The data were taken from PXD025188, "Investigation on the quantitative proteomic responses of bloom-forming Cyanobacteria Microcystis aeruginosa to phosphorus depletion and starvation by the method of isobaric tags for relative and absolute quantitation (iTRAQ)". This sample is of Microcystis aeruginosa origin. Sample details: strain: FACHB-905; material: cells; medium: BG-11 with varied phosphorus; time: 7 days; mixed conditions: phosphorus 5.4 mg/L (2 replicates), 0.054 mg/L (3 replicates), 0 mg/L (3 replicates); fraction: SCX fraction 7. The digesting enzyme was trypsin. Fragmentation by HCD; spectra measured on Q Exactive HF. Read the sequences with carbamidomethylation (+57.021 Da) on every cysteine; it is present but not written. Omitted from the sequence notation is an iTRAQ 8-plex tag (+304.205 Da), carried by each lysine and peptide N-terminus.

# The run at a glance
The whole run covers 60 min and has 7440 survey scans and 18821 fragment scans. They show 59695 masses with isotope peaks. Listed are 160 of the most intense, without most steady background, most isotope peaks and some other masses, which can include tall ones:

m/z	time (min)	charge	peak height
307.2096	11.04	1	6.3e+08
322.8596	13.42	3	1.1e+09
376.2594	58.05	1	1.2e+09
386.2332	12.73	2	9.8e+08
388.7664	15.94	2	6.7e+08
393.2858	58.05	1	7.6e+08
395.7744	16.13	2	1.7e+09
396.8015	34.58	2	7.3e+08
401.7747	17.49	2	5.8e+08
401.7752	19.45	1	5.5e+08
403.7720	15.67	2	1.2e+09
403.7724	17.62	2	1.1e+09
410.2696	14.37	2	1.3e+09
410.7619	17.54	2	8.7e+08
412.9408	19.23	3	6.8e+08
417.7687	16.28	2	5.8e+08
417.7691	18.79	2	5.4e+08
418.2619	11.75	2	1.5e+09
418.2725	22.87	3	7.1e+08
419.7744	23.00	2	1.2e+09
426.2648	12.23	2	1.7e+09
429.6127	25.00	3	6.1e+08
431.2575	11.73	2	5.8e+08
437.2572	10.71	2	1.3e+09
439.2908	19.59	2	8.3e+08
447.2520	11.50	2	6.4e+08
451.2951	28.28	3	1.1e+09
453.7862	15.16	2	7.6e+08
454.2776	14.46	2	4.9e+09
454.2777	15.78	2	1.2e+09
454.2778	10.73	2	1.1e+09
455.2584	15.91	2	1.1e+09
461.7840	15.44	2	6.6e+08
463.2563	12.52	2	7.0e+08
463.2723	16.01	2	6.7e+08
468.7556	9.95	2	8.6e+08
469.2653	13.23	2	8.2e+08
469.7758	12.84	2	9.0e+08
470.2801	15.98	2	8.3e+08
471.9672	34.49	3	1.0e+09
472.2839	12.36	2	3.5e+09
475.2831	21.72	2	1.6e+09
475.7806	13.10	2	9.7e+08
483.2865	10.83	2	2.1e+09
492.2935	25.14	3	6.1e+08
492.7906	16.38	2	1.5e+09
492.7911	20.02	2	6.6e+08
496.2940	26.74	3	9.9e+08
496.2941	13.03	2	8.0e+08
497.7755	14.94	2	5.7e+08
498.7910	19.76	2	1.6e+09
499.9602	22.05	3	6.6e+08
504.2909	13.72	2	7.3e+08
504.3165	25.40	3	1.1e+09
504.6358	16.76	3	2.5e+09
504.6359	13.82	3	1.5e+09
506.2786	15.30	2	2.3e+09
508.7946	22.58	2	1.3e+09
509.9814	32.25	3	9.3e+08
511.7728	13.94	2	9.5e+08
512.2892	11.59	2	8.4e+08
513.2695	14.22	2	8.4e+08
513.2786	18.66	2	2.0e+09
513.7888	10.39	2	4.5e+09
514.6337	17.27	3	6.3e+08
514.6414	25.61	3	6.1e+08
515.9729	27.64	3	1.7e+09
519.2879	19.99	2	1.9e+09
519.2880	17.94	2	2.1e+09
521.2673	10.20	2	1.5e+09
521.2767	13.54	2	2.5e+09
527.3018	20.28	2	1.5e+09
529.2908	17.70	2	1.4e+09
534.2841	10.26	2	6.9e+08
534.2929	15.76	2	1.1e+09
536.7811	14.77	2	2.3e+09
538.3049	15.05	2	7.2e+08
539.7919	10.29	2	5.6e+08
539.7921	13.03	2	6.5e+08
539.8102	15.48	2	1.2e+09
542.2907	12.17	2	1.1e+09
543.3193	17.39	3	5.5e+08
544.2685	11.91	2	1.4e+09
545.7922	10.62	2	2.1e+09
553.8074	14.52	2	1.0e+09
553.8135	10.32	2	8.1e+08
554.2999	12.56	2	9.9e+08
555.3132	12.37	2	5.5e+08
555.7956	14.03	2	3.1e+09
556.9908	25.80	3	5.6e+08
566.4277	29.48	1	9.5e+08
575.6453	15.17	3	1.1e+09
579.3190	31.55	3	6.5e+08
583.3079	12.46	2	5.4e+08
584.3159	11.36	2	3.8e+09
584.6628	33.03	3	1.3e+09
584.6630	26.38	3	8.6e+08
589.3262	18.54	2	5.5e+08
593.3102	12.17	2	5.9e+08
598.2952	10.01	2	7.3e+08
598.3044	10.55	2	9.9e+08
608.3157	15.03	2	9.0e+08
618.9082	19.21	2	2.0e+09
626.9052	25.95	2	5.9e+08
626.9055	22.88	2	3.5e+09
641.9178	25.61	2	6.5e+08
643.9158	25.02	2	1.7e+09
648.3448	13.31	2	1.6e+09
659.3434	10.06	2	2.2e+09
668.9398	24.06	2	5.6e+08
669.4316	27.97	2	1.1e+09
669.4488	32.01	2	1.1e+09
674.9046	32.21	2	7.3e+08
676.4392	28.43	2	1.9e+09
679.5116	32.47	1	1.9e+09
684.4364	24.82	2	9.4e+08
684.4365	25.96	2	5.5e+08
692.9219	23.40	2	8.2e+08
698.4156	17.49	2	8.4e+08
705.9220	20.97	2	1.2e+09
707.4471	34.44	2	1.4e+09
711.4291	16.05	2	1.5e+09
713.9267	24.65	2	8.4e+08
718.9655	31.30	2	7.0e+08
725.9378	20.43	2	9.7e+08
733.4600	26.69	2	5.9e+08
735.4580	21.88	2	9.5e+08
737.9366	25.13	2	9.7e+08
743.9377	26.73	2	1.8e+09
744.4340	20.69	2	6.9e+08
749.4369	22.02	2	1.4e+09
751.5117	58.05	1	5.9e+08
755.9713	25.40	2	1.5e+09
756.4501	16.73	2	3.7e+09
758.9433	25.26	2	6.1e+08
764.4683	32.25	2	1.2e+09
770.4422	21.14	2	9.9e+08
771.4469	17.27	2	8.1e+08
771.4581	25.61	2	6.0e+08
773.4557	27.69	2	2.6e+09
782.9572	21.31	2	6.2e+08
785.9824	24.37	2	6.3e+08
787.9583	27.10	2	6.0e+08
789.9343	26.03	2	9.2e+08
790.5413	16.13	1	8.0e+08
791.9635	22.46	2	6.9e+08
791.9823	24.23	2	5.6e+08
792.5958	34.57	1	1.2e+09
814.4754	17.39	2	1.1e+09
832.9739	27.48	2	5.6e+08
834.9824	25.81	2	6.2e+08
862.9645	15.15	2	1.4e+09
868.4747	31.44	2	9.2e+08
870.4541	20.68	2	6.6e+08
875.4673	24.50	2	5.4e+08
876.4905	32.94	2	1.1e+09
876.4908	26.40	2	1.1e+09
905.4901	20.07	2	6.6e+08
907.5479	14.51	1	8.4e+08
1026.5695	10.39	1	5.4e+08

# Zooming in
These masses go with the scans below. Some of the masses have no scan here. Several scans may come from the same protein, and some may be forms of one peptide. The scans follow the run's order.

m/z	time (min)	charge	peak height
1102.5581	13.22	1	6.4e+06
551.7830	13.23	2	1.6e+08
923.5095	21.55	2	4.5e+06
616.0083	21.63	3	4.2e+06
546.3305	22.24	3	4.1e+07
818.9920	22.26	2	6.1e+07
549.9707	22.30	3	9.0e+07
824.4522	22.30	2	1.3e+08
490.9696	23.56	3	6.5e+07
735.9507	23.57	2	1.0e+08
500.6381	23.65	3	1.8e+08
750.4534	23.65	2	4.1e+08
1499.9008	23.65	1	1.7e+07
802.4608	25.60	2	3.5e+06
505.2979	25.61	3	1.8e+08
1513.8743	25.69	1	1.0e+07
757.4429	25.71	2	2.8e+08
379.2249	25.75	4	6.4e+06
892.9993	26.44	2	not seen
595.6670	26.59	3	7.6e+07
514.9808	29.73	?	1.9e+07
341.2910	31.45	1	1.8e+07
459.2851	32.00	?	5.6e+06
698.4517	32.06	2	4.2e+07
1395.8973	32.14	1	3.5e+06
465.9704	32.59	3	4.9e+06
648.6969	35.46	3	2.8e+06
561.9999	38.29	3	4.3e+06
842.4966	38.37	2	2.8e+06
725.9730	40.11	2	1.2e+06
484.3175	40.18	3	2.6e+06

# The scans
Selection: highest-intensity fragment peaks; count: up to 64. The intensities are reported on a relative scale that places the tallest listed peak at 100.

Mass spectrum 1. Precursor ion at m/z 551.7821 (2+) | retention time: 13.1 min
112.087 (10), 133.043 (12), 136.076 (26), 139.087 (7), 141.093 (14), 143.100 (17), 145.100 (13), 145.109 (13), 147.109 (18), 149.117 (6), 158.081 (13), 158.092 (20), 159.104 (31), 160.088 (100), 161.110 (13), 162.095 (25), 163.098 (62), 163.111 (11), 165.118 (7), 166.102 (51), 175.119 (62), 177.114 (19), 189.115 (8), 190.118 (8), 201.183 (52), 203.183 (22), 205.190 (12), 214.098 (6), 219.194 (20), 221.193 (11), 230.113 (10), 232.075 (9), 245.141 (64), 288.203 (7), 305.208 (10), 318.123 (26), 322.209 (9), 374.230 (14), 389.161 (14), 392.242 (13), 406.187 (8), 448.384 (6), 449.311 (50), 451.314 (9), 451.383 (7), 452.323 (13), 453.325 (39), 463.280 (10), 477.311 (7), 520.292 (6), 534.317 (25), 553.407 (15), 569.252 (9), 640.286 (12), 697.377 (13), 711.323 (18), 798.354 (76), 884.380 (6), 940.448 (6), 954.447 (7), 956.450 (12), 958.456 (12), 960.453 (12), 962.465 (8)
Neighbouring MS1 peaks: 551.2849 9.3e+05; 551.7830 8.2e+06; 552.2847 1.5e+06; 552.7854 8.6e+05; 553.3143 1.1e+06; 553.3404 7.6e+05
Fragment ions: y1 175.119, y2-NH3 318.123, imm Y 136.076, b3 534.317, y1-NH3 158.092, y6 711.323, y3-NH3 389.161, b4 697.377, b1 392.242, imm C(cam) 133.043, y5 640.286, imm R-NH3 112.087, b2 463.280, y4 569.252, y3 406.187
Best candidate: SAAYACR, probability 98%
Protein: S-adenosylmethionine synthase (metK, B0JUH1)

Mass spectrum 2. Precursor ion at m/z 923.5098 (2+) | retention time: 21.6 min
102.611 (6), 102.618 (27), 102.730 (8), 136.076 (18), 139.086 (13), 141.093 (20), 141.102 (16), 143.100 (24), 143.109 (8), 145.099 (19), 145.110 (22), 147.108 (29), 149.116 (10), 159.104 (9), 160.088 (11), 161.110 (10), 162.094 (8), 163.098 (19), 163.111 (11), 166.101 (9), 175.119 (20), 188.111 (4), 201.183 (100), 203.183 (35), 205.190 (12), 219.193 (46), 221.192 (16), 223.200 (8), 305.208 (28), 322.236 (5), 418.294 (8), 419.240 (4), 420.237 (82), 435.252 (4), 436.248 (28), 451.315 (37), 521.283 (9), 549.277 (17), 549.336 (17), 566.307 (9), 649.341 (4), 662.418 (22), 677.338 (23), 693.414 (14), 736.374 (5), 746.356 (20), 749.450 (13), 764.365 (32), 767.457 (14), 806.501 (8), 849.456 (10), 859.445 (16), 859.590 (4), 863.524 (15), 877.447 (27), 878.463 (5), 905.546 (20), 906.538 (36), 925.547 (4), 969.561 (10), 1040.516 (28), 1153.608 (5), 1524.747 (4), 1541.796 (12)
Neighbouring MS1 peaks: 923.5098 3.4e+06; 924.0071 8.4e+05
Fragment ions: b1 420.237, y1 451.315, b4 764.365, tag ion 305.208, b6 1040.516, b5 877.447, b3 677.338, b4-H2O 746.356, imm Y 136.076, b2 549.277, b5-H2O 859.445, y3 693.414, a5 849.456, y5 969.561, a2 521.283, y4 806.501, a4 736.374, b7 1153.608, a3 649.341
Best candidate: DEQSIYLNQK, probability 99%
Protein: Ribosome maturation factor RimP (rimP, B0JU70)

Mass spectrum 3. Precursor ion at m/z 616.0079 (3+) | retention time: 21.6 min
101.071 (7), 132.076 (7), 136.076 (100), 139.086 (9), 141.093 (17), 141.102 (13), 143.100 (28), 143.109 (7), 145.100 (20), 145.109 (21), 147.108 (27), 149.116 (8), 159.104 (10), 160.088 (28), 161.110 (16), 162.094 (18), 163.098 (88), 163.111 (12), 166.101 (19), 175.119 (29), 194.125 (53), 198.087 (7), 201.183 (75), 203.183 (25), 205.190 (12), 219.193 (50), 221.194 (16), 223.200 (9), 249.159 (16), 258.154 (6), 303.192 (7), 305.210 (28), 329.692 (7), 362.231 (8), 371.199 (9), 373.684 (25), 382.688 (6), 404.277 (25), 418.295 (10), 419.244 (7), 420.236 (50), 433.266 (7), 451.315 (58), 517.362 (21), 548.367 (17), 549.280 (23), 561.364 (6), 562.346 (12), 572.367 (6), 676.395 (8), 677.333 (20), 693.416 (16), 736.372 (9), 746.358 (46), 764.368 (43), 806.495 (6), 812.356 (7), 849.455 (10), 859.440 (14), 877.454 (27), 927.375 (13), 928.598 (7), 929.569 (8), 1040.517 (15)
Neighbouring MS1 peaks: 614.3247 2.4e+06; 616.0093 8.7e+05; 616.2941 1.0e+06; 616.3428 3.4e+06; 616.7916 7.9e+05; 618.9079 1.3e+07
Same neutral mass as scan 2, at another charge and at about the same time. Shared peaks include scan 2's b2, b3, b4, b5, b6, y1, y3 and y4.
Fragment ions: imm Y 136.076, y1 451.315, b1 420.236, b4-H2O 746.358, b4 764.368, tag ion 305.210, b5 877.454, b2 549.280, b3 677.333, y3 693.416, b6 1040.517, b5-H2O 859.440, y2-NH3 562.346, a5 849.455, a4 736.372, y3-NH3 676.395, imm Q 101.071, y2-H2O 561.364, y4 806.495
Best candidate: DEQSIYLNQK, probability 99%
Protein: Ribosome maturation factor RimP (rimP, B0JU70)

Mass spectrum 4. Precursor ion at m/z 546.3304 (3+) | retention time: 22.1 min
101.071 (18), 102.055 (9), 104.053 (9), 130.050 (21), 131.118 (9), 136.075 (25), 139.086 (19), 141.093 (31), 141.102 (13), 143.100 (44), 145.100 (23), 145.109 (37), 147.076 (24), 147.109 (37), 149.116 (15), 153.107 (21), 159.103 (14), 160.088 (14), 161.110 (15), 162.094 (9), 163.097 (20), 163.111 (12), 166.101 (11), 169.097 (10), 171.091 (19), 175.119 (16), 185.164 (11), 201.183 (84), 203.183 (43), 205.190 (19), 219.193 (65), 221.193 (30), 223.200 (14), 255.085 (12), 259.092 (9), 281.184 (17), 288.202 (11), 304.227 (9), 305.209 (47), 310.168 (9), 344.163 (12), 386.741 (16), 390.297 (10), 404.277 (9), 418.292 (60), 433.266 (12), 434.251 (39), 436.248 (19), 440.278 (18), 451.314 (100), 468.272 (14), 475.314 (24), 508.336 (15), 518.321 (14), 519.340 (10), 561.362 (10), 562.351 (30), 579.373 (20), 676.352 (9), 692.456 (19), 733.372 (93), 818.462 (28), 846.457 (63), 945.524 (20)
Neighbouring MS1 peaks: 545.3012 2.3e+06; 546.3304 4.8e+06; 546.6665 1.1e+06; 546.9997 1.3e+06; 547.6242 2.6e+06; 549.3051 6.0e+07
Fragment ions: y1 451.314, b5 733.372, b6 846.457, tag ion 305.209, b1 434.251, y2-NH3 562.351, a6 818.462, y2 579.373, b7 945.524, y3 692.456, imm Q 101.071, y2-H2O 561.362, b4 676.352, imm E 102.055
Best candidate: EQGGGLVLQK, probability 99%
Protein: Prohibitin (MAE_49860, B0JWS1)

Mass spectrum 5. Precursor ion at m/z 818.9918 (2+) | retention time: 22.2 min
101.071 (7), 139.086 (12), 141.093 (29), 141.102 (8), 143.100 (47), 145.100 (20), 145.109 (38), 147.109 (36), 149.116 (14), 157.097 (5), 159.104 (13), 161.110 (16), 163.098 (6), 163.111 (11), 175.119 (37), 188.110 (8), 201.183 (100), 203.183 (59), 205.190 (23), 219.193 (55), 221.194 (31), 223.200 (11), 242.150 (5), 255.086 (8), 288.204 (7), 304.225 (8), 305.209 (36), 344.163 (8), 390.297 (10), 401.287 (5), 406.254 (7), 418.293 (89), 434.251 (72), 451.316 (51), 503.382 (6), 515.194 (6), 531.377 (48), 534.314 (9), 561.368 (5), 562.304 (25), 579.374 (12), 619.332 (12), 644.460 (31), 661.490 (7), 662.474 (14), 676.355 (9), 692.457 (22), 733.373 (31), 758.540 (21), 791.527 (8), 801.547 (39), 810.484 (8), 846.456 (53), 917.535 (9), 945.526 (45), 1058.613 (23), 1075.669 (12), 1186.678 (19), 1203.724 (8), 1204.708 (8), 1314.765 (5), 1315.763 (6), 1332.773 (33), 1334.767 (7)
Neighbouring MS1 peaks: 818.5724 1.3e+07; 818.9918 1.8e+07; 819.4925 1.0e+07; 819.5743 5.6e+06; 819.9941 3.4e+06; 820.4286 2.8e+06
Same neutral mass as scan 4, at another charge and at about the same time. Shared peaks include that scan's b1, b4, b5, b6, b7, y1, y2 and y3.
Fragment ions: b1 434.251, b6 846.456, y1 451.316, b7 945.526, tag ion 305.209, b5 733.373, b2 562.304, b8 1058.613, y3 692.457, b9 1186.678, y8 1075.669, b3 619.332, y2 579.374, b4 676.355, a7 917.535, a2 534.314, y4 791.527, y9 1203.724, precursor-NH3^2+ 810.484, a1 406.254, imm Q 101.071
Best candidate: EQGGGLVLQK, probability 99%
Protein: Prohibitin (MAE_49860, B0JWS1)

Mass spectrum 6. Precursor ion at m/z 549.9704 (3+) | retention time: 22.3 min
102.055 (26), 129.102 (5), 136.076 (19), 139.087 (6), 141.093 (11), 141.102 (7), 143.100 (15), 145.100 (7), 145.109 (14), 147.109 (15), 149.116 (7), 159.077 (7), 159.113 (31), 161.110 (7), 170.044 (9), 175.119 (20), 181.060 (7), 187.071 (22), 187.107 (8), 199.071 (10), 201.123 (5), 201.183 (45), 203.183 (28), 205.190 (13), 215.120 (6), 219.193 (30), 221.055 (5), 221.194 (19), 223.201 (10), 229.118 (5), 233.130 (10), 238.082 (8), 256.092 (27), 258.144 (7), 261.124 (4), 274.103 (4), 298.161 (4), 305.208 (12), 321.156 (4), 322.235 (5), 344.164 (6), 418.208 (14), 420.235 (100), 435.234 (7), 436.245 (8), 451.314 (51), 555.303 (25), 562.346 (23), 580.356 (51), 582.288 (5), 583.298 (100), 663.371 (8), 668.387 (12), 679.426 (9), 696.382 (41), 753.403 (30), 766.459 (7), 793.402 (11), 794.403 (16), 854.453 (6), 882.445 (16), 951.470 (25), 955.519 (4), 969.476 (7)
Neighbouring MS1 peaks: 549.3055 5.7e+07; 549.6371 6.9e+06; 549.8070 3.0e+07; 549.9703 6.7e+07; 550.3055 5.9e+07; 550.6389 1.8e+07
Fragment ions: b1 420.235, b2 583.298, y2 580.356, y1 451.314, b3 696.382, int(SV-CO) 159.113, b4 753.403, int(GES-H2O) 256.092, imm E 102.055, b6-H2O 951.470, a2 555.303, y2-H2O 562.346, int(GE) 187.071, imm Y 136.076, b5 882.445, tag ion 305.208, a3 668.387, y3 679.426, int(SV) 187.107, b6 969.476, y4 766.459, int(GE-CO) 159.077, a5 854.453, int(VE-CO) 201.123, int(VE) 229.118, int(GES) 274.103
Best candidate: DYIGESVEK, probability 99%
Protein: Bidirectional hydrogenase hydrogenase subunit (hoxH, B0JU55)

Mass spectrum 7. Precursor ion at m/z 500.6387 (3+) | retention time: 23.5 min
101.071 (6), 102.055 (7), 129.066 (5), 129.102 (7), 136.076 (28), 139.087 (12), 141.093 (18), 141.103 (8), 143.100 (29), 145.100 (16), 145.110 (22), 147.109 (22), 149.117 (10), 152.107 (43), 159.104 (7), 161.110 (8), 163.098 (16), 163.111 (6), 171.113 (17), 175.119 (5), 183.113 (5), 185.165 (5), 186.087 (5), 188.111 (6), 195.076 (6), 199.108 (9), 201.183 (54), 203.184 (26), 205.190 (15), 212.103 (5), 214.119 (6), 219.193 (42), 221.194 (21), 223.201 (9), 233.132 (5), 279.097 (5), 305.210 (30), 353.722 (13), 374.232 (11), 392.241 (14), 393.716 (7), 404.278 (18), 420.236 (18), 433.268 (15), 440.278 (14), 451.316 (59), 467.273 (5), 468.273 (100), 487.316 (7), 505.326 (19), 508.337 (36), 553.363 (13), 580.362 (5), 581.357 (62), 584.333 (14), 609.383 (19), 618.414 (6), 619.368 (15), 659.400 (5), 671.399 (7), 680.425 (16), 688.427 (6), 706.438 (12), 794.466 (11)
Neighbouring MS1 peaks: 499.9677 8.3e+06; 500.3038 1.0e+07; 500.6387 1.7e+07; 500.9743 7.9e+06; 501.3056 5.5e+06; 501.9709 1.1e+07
Fragment ions: b1 468.273, b2 581.357, y1 451.316, y2 508.337, tag ion 305.210, imm Y 136.076, y3 609.383, b3 680.425, a1 440.278, y4^2+ 353.722, a2 553.363, y4 706.438, b4 794.466, y4-H2O 688.427
Best candidate: YLVNPTGK, probability 99%
Protein: S-adenosylmethionine synthase (metK, B0JUH1)

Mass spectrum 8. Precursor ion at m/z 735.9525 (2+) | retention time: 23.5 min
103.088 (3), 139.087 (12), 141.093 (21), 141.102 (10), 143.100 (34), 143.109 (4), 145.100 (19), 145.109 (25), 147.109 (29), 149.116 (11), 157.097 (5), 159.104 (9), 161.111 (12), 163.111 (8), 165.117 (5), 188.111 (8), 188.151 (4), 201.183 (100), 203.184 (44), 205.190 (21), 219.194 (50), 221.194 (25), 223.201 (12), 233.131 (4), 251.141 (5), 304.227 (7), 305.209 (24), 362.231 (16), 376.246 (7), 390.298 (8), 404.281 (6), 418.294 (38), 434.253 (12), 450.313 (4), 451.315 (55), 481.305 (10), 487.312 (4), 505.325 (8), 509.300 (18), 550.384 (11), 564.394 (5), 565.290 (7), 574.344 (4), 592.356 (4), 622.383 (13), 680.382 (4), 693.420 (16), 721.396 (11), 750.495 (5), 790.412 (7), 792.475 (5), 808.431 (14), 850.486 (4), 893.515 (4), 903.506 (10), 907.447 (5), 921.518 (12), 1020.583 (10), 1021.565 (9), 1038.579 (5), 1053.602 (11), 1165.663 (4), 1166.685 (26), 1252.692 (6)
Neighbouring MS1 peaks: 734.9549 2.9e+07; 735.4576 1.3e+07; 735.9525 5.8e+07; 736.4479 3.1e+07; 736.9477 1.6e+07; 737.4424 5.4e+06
Fragment ions: y1 451.315, b1 418.294, tag ion 305.209, b5 808.431, b6 921.518, y2 550.384, y7 1053.602, b4 721.396, b6-H2O 903.506, b7 1020.583, b2 505.325, a1 390.298, b5-H2O 790.412, y4 750.495, a6 893.515, b2-H2O 487.312, b3-H2O 574.344, b3 592.356
Best candidate: LSSESLVK, probability 99%
Protein: HTH cro/C1-type domain-containing protein (MAE_40200, B0JQX3)

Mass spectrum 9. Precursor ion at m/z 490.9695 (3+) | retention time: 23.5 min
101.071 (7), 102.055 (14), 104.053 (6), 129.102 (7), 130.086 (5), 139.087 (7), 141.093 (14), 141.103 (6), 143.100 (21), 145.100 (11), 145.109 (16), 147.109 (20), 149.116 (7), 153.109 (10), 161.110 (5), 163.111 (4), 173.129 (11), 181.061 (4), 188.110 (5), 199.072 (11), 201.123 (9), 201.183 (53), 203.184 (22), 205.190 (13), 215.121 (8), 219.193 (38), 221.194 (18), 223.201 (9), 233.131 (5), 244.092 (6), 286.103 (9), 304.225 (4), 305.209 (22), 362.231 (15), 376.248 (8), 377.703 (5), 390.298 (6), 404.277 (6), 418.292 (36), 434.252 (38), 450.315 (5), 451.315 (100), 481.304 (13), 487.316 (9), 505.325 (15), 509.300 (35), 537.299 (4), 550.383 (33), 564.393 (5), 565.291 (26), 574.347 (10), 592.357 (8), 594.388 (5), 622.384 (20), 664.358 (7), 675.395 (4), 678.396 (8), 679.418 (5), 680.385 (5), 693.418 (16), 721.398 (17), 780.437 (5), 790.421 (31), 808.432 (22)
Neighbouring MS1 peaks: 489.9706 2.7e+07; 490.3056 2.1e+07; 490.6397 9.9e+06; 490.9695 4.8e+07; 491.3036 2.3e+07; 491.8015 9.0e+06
Same neutral mass as scan 8, at another charge and at about the same time. Shared peaks include scan 8's b1, b2, b3, b4, b5, y1 and y2.
Fragment ions: y1 451.315, b1 418.292, y2 550.383, b5-H2O 790.421, b5 808.432, tag ion 305.209, b4 721.398, b2 505.325, imm E 102.055, b3-H2O 574.347, b2-H2O 487.316, b3 592.357, a1 390.298, a5 780.437
Best candidate: LSSESLVK, probability 99%
Protein: HTH cro/C1-type domain-containing protein (MAE_40200, B0JQX3)

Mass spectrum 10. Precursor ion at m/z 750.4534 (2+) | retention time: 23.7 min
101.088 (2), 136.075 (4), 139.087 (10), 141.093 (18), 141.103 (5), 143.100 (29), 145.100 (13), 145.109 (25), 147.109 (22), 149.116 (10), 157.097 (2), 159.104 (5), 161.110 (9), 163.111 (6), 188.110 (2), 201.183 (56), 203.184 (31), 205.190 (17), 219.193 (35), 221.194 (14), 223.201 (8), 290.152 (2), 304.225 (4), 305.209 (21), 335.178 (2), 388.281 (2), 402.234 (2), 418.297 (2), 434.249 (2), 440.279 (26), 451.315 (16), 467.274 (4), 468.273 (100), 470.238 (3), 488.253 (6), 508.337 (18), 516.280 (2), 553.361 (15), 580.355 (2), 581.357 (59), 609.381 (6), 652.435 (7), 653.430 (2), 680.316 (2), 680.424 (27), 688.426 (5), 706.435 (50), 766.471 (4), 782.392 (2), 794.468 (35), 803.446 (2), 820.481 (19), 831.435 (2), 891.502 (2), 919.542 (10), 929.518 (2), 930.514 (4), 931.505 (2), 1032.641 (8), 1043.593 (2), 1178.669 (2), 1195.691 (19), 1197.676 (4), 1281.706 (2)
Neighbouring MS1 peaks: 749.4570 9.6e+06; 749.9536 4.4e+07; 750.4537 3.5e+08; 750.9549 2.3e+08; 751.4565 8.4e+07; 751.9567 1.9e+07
Same neutral mass as scan 7, at another charge and at about the same time. Recurring here: scan 7's b1, b2, b3, b4, y1, y2, y3 and y4.
Fragment ions: b1 468.273, b2 581.357, y4 706.435, b4 794.468, b3 680.424, a1 440.279, tag ion 305.209, y5 820.481, y2 508.337, y1 451.315, a2 553.361, y6 919.542, a3 652.435, y3 609.381, y4-H2O 688.426, a4 766.471, imm Y 136.075, y5-NH3 803.446, y5-NH3^2+ 402.234
Best candidate: YLVNPTGK, probability 99%
Protein: S-adenosylmethionine synthase (metK, B0JUH1)

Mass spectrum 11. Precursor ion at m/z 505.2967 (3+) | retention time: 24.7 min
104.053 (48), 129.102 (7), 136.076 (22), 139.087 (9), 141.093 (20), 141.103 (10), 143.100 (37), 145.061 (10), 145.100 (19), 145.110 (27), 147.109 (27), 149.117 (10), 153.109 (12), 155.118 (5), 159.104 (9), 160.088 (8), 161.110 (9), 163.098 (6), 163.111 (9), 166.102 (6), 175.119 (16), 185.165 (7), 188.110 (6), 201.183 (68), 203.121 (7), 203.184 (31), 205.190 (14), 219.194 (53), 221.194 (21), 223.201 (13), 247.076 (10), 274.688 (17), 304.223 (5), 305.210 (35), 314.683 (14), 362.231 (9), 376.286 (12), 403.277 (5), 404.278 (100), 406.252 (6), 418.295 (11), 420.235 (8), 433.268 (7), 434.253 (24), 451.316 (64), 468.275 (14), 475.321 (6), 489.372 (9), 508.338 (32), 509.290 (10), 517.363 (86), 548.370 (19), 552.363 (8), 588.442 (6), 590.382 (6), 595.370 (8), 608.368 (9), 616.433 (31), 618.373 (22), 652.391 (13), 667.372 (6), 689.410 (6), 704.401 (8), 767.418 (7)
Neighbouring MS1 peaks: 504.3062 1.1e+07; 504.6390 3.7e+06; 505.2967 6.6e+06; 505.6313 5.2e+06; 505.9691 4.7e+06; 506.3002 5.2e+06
Fragment ions: b1 404.278, b2 517.363, y1 451.316, imm M 104.053, tag ion 305.210, y2 508.338, b3 616.433, y4 652.391, a1 376.286, a2 489.372, y3 595.370, y5 767.418, a3 588.442
Best candidate: VLVMDGSGK, probability 99%
Protein: Prohibitin (MAE_49860, B0JWS1)

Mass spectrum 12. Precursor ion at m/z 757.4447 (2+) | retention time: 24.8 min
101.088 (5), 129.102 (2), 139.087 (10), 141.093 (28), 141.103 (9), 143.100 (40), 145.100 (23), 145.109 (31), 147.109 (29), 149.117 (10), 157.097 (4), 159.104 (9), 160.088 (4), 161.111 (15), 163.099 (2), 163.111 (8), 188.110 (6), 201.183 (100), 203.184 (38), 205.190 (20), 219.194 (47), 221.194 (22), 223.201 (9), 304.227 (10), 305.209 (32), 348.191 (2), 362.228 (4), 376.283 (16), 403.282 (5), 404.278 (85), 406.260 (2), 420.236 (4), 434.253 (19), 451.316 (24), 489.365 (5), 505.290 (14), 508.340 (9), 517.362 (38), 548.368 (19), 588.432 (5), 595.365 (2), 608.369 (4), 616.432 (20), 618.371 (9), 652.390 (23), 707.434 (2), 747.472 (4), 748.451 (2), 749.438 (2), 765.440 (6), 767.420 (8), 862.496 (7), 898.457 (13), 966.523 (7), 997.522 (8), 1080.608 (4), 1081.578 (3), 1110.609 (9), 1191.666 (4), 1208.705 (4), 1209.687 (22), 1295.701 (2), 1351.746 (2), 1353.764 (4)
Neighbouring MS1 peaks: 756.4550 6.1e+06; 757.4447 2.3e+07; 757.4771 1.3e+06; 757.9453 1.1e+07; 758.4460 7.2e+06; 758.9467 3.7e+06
The same neutral mass as scan 11, in a different charge state and at about the same time. Recurring here: scan 11's b1, b2, b3, y1, y2, y3, y4 and y5.
Fragment ions: b1 404.278, b2 517.362, tag ion 305.209, y1 451.316, y4 652.390, b3 616.432, a1 376.283, y6 898.457, y8 1110.609, y2 508.340, y5 767.420, y7 997.522, b5 862.496, a3 588.432, a2 489.365, b4 747.472, y3 595.365
Best candidate: VLVMDGSGK, probability 99%
Protein: Prohibitin (MAE_49860, B0JWS1)

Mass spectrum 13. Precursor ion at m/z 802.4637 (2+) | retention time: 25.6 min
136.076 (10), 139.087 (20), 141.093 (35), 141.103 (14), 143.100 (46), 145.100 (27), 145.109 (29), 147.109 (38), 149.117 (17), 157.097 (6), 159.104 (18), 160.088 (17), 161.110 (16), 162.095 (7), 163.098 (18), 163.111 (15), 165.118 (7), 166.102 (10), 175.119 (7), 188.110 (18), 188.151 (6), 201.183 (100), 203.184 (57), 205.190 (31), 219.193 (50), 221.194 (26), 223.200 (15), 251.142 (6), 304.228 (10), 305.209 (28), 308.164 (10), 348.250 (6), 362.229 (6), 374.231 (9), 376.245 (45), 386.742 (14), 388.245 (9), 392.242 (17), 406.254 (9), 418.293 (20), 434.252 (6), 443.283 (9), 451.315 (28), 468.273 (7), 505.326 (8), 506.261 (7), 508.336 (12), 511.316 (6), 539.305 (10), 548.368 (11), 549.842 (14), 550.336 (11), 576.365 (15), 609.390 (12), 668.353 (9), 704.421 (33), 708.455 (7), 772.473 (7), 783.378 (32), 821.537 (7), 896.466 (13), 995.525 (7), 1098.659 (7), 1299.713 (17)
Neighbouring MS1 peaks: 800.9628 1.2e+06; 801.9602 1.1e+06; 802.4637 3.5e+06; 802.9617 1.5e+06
Fragment ions: b1 376.245, b4 783.378, y1 451.315, tag ion 305.209, b5 896.466, y2 508.336, y3 609.390, imm Y 136.076, b2 539.305, b3 668.353, y4 708.455, y5 821.537, b6 995.525, a1 348.250, a2 511.316
Best candidate: AYEDIVTGK, probability 99%
Protein: Uncharacterized protein (MAE_03100, B0JMW8)

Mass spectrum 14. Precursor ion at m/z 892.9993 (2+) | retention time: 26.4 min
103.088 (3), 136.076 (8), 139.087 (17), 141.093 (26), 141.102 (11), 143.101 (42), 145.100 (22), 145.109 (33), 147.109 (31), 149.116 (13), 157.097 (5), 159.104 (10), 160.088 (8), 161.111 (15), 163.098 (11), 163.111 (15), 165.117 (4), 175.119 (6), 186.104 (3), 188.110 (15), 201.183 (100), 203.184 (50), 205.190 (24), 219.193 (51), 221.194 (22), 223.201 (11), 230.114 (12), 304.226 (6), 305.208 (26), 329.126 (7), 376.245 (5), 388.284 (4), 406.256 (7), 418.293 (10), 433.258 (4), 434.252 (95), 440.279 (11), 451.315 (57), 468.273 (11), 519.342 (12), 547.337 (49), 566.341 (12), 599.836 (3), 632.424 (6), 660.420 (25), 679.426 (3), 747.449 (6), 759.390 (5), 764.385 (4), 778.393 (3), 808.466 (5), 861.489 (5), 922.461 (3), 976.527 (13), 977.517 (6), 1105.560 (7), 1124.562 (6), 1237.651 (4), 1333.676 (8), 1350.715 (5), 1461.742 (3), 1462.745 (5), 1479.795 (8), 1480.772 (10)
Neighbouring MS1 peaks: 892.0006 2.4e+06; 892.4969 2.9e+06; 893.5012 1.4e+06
Fragment ions: b1 434.252, y1 451.315, b2 547.337, tag ion 305.208, b3 660.420, b6 976.527, a2 519.342, y2 566.341, b9 1333.676, a1 406.256, b7 1105.560, y7 1124.562, a3 632.424, b4 747.449, y4 808.466, b5 861.489, y8 1237.651, y3 679.426
Best candidate: ELLSNDELDK at M+1, probability 99%
Protein: S-adenosylmethionine synthase (metK, B0JUH1)

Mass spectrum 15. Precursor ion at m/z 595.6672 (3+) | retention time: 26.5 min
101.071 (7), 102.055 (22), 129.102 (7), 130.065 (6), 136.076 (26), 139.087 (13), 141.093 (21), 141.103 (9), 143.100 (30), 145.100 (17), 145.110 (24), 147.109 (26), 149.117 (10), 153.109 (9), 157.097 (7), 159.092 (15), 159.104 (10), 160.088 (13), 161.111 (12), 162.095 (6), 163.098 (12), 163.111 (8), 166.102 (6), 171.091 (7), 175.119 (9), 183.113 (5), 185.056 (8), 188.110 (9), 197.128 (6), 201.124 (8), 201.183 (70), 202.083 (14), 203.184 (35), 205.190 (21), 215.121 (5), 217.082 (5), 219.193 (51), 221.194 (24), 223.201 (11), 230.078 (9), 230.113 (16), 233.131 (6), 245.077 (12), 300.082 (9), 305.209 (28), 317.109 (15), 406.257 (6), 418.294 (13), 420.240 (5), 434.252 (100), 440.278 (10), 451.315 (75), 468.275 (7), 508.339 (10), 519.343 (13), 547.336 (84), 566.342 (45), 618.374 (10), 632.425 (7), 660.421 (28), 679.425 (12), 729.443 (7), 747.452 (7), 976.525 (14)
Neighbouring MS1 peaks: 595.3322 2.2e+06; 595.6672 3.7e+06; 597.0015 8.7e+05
Fragment ions: b1 434.252, b2 547.336, y1 451.315, y2 566.342, b3 660.421, tag ion 305.209, imm E 102.055, int(SND) 317.109, b6 976.525, a2 519.343, y3 679.425, b4-H2O 729.443, a3 632.425, b4 747.452, a1 406.257
Best candidate: ELLSNDELDK at M+1, probability 99%
Protein: S-adenosylmethionine synthase (metK, B0JUH1)

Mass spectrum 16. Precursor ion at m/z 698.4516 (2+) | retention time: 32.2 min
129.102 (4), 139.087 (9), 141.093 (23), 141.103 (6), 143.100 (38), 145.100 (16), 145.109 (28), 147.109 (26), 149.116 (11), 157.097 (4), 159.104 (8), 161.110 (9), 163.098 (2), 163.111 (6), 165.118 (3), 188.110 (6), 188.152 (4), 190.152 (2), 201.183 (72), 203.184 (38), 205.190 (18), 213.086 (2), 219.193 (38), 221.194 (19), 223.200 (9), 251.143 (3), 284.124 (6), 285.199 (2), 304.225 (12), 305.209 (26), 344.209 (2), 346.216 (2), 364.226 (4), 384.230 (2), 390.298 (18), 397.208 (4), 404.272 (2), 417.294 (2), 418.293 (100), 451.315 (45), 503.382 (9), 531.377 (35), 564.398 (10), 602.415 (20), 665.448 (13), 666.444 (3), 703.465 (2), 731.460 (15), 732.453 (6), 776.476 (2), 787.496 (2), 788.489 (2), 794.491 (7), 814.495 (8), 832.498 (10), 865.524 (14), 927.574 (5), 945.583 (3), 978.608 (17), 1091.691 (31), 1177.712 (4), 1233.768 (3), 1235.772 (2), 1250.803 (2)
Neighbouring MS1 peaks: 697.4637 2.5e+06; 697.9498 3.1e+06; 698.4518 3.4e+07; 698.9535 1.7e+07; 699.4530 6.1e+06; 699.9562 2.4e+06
Fragment ions: b1 418.293, y1 451.315, b2 531.377, tag ion 305.209, b3 602.415, a1 390.298, y6 978.608, b4 731.460, y5 865.524, y3 665.448, y2 564.398, b5 832.498, a2 503.382, b5-H2O 814.495, y4 794.491, b6-H2O 927.574, b6 945.583, a4 703.465, y4-H2O 776.476
Best candidate: LLAETLK, probability 99%
Protein: Prohibitin (MAE_49860, B0JWS1)

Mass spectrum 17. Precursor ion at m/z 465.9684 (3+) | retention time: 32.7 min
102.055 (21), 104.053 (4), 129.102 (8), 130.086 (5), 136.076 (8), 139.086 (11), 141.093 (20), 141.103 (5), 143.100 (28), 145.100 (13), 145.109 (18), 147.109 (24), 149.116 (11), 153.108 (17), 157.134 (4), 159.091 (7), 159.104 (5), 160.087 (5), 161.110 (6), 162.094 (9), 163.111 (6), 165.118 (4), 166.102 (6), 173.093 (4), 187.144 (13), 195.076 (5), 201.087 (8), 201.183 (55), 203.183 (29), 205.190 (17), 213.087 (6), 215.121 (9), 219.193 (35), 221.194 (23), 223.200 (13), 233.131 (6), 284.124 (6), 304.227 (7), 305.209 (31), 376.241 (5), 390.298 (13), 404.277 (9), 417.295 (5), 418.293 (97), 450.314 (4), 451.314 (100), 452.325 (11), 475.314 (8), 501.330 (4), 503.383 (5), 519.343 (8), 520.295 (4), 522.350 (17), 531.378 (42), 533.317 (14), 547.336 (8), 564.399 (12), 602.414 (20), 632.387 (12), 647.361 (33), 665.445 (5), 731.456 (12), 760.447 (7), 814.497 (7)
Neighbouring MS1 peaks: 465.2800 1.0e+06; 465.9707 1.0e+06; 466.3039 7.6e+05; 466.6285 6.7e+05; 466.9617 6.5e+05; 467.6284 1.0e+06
The same neutral mass as scan 16, in a different charge state and at about the same time. The peaks in common include scan 16's b1, b2, b3, b4, y1, y2 and y3.
Fragment ions: y1 451.314, b1 418.293, b2 531.378, tag ion 305.209, imm E 102.055, b3 602.414, a1 390.298, b4 731.456, y2 564.399, b5-H2O 814.497, a2 503.383, y3 665.445
Best candidate: LLAETLK, probability 99%
Protein: Prohibitin (MAE_49860, B0JWS1)

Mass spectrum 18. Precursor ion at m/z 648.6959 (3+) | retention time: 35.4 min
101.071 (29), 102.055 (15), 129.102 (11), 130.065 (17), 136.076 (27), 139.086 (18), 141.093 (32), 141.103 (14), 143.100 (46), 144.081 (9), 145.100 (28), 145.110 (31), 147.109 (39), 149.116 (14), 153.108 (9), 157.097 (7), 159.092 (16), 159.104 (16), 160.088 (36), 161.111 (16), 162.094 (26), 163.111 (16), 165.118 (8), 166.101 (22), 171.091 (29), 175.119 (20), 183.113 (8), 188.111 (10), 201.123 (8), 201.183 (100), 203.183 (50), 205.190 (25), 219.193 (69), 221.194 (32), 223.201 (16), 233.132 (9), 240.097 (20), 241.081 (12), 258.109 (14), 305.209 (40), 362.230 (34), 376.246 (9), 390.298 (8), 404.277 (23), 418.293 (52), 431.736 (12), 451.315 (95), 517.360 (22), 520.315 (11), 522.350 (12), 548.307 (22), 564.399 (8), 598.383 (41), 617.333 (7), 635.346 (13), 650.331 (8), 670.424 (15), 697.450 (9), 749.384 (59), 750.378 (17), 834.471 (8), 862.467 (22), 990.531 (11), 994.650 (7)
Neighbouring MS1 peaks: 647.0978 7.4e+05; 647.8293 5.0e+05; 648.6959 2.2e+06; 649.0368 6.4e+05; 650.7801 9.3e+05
Fragment ions: y1 451.315, b4 749.384, y2 598.383, tag ion 305.209, b1 362.230, imm Q 101.071, b2 548.307, b5 862.467, imm W 159.092, imm E 102.055, b3 635.346, b6 990.531, a2 520.315, y3 697.450, a5 834.471, b3-H2O 617.333
Best candidate: GWSNLQQEVFK, probability 99%
Protein: Alpha/beta fold family hydrolase (MAE_19320, B0JXC7)

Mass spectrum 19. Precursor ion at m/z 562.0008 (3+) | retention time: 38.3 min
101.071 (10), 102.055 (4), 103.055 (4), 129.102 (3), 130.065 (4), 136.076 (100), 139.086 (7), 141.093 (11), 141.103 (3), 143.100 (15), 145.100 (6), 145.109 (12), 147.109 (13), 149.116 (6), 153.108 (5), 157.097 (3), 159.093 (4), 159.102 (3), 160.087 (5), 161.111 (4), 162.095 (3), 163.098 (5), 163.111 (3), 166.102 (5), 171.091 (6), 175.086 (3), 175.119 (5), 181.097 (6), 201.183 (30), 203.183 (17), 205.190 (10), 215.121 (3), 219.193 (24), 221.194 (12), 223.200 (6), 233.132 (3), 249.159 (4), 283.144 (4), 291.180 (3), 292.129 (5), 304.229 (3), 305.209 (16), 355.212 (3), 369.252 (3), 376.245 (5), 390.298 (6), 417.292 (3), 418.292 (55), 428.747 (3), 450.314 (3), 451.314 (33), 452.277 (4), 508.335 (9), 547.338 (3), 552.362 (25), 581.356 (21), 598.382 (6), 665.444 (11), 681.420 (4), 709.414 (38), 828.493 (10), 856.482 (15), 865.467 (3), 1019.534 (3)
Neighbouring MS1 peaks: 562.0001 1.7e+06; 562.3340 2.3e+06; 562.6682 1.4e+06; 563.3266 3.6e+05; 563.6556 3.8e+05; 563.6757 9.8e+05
Fragment ions: imm Y 136.076, b1 418.292, b3 709.414, y1 451.314, y2 552.362, b2 581.356, tag ion 305.209, b4 856.482, y3 665.444, imm Q 101.071, a1 390.298, int(YQ) 292.129, a3 681.420, b5 1019.534
Best candidate: LYQFYLTK, probability 99%
Protein: Uncharacterized protein (MAE_03100, B0JMW8)

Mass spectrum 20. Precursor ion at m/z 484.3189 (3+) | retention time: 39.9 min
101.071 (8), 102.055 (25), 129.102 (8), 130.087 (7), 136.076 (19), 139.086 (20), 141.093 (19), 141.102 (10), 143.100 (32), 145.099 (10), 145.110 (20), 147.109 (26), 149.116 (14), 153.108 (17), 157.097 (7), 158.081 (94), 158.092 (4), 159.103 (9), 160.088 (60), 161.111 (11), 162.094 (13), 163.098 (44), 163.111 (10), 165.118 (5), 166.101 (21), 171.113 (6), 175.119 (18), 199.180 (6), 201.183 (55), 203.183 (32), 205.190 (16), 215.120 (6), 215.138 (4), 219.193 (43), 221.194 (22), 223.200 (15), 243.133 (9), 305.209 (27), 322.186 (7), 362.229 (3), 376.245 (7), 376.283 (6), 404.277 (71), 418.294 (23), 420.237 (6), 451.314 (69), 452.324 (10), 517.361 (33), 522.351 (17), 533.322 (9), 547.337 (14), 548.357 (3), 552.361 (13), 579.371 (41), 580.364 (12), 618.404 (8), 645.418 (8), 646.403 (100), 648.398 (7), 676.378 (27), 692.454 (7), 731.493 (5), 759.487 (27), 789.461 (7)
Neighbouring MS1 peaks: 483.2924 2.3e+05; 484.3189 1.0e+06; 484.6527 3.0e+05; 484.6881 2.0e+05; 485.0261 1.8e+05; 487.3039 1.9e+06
Fragment ions: b3 646.403, b1 404.277, y1 451.314, y3 579.371, b2 517.361, tag ion 305.209, b4 759.487, imm E 102.055, y2 522.351, a3 618.404, y4 692.454, a1 376.283, a4 731.493
Best candidate: VIELLGAK, probability 99%
Protein: Bidirectional hydrogenase hydrogenase subunit (hoxH, B0JU55)

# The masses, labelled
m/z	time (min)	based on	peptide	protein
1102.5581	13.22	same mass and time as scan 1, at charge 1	SAAYACR	metK
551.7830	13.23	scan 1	SAAYACR	metK
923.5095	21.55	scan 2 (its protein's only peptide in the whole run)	DEQSIYLNQK	rimP (rests on one peptide)
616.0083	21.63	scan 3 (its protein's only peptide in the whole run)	DEQSIYLNQK	rimP (rests on one peptide)
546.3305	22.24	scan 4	EQGGGLVLQK	Prohibitin (B0JWS1)
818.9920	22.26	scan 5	EQGGGLVLQK	Prohibitin (B0JWS1)
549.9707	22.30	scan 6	DYIGESVEK	hoxH
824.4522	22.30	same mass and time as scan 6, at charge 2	DYIGESVEK	hoxH
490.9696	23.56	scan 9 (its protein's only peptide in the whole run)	LSSESLVK	HTH cro/C1-type domain-containing protein (B0JQX3) (rests on one peptide)
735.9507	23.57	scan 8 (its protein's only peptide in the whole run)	LSSESLVK	HTH cro/C1-type domain-containing protein (B0JQX3) (rests on one peptide)
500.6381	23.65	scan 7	YLVNPTGK	metK
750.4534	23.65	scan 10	YLVNPTGK	metK
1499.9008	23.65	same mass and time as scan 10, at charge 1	YLVNPTGK	metK
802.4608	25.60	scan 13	AYEDIVTGK	Uncharacterized protein (B0JMW8)
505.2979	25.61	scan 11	VLVMDGSGK	Prohibitin (B0JWS1)
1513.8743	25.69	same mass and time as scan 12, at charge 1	VLVMDGSGK	Prohibitin (B0JWS1)
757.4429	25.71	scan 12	VLVMDGSGK	Prohibitin (B0JWS1)
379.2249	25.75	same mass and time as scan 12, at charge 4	VLVMDGSGK	Prohibitin (B0JWS1)
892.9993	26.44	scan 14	ELLSNDELDK at M+1	metK
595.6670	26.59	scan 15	ELLSNDELDK at M+1	metK
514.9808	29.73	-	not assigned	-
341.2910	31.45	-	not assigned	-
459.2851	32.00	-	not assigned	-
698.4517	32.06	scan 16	LLAETLK	Prohibitin (B0JWS1)
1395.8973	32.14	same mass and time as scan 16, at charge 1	LLAETLK	Prohibitin (B0JWS1)
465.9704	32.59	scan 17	LLAETLK	Prohibitin (B0JWS1)
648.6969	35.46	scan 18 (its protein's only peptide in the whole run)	GWSNLQQEVFK	Alpha/beta fold family hydrolase (B0JXC7) (rests on one peptide)
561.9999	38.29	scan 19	LYQFYLTK	Uncharacterized protein (B0JMW8)
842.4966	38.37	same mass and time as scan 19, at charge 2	LYQFYLTK	Uncharacterized protein (B0JMW8)
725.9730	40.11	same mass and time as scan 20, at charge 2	VIELLGAK	hoxH
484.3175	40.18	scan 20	VIELLGAK	hoxH

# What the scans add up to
- Scans 1, 7, 10, 14 and 15: 3 peptides of S-adenosylmethionine synthase (metK, B0JUH1). These scans cover residues 116-125, 244-251 and 295-301 of its 416 residues.
- Scans 4, 5, 11, 12, 16 and 17: 3 peptides of Prohibitin (MAE_49860, B0JWS1). These scans cover residues 226-242 and 258-266 of its 284 residues.
- Scans 6 and 20: 2 peptides of Bidirectional hydrogenase hydrogenase subunit (hoxH, B0JU55). These scans cover residues 154-161 and 262-270 of its 474 residues.
- Scans 13 and 19: 2 peptides of Uncharacterized protein (MAE_03100, B0JMW8). These scans cover residues 82-90 and 165-172 of its 406 residues.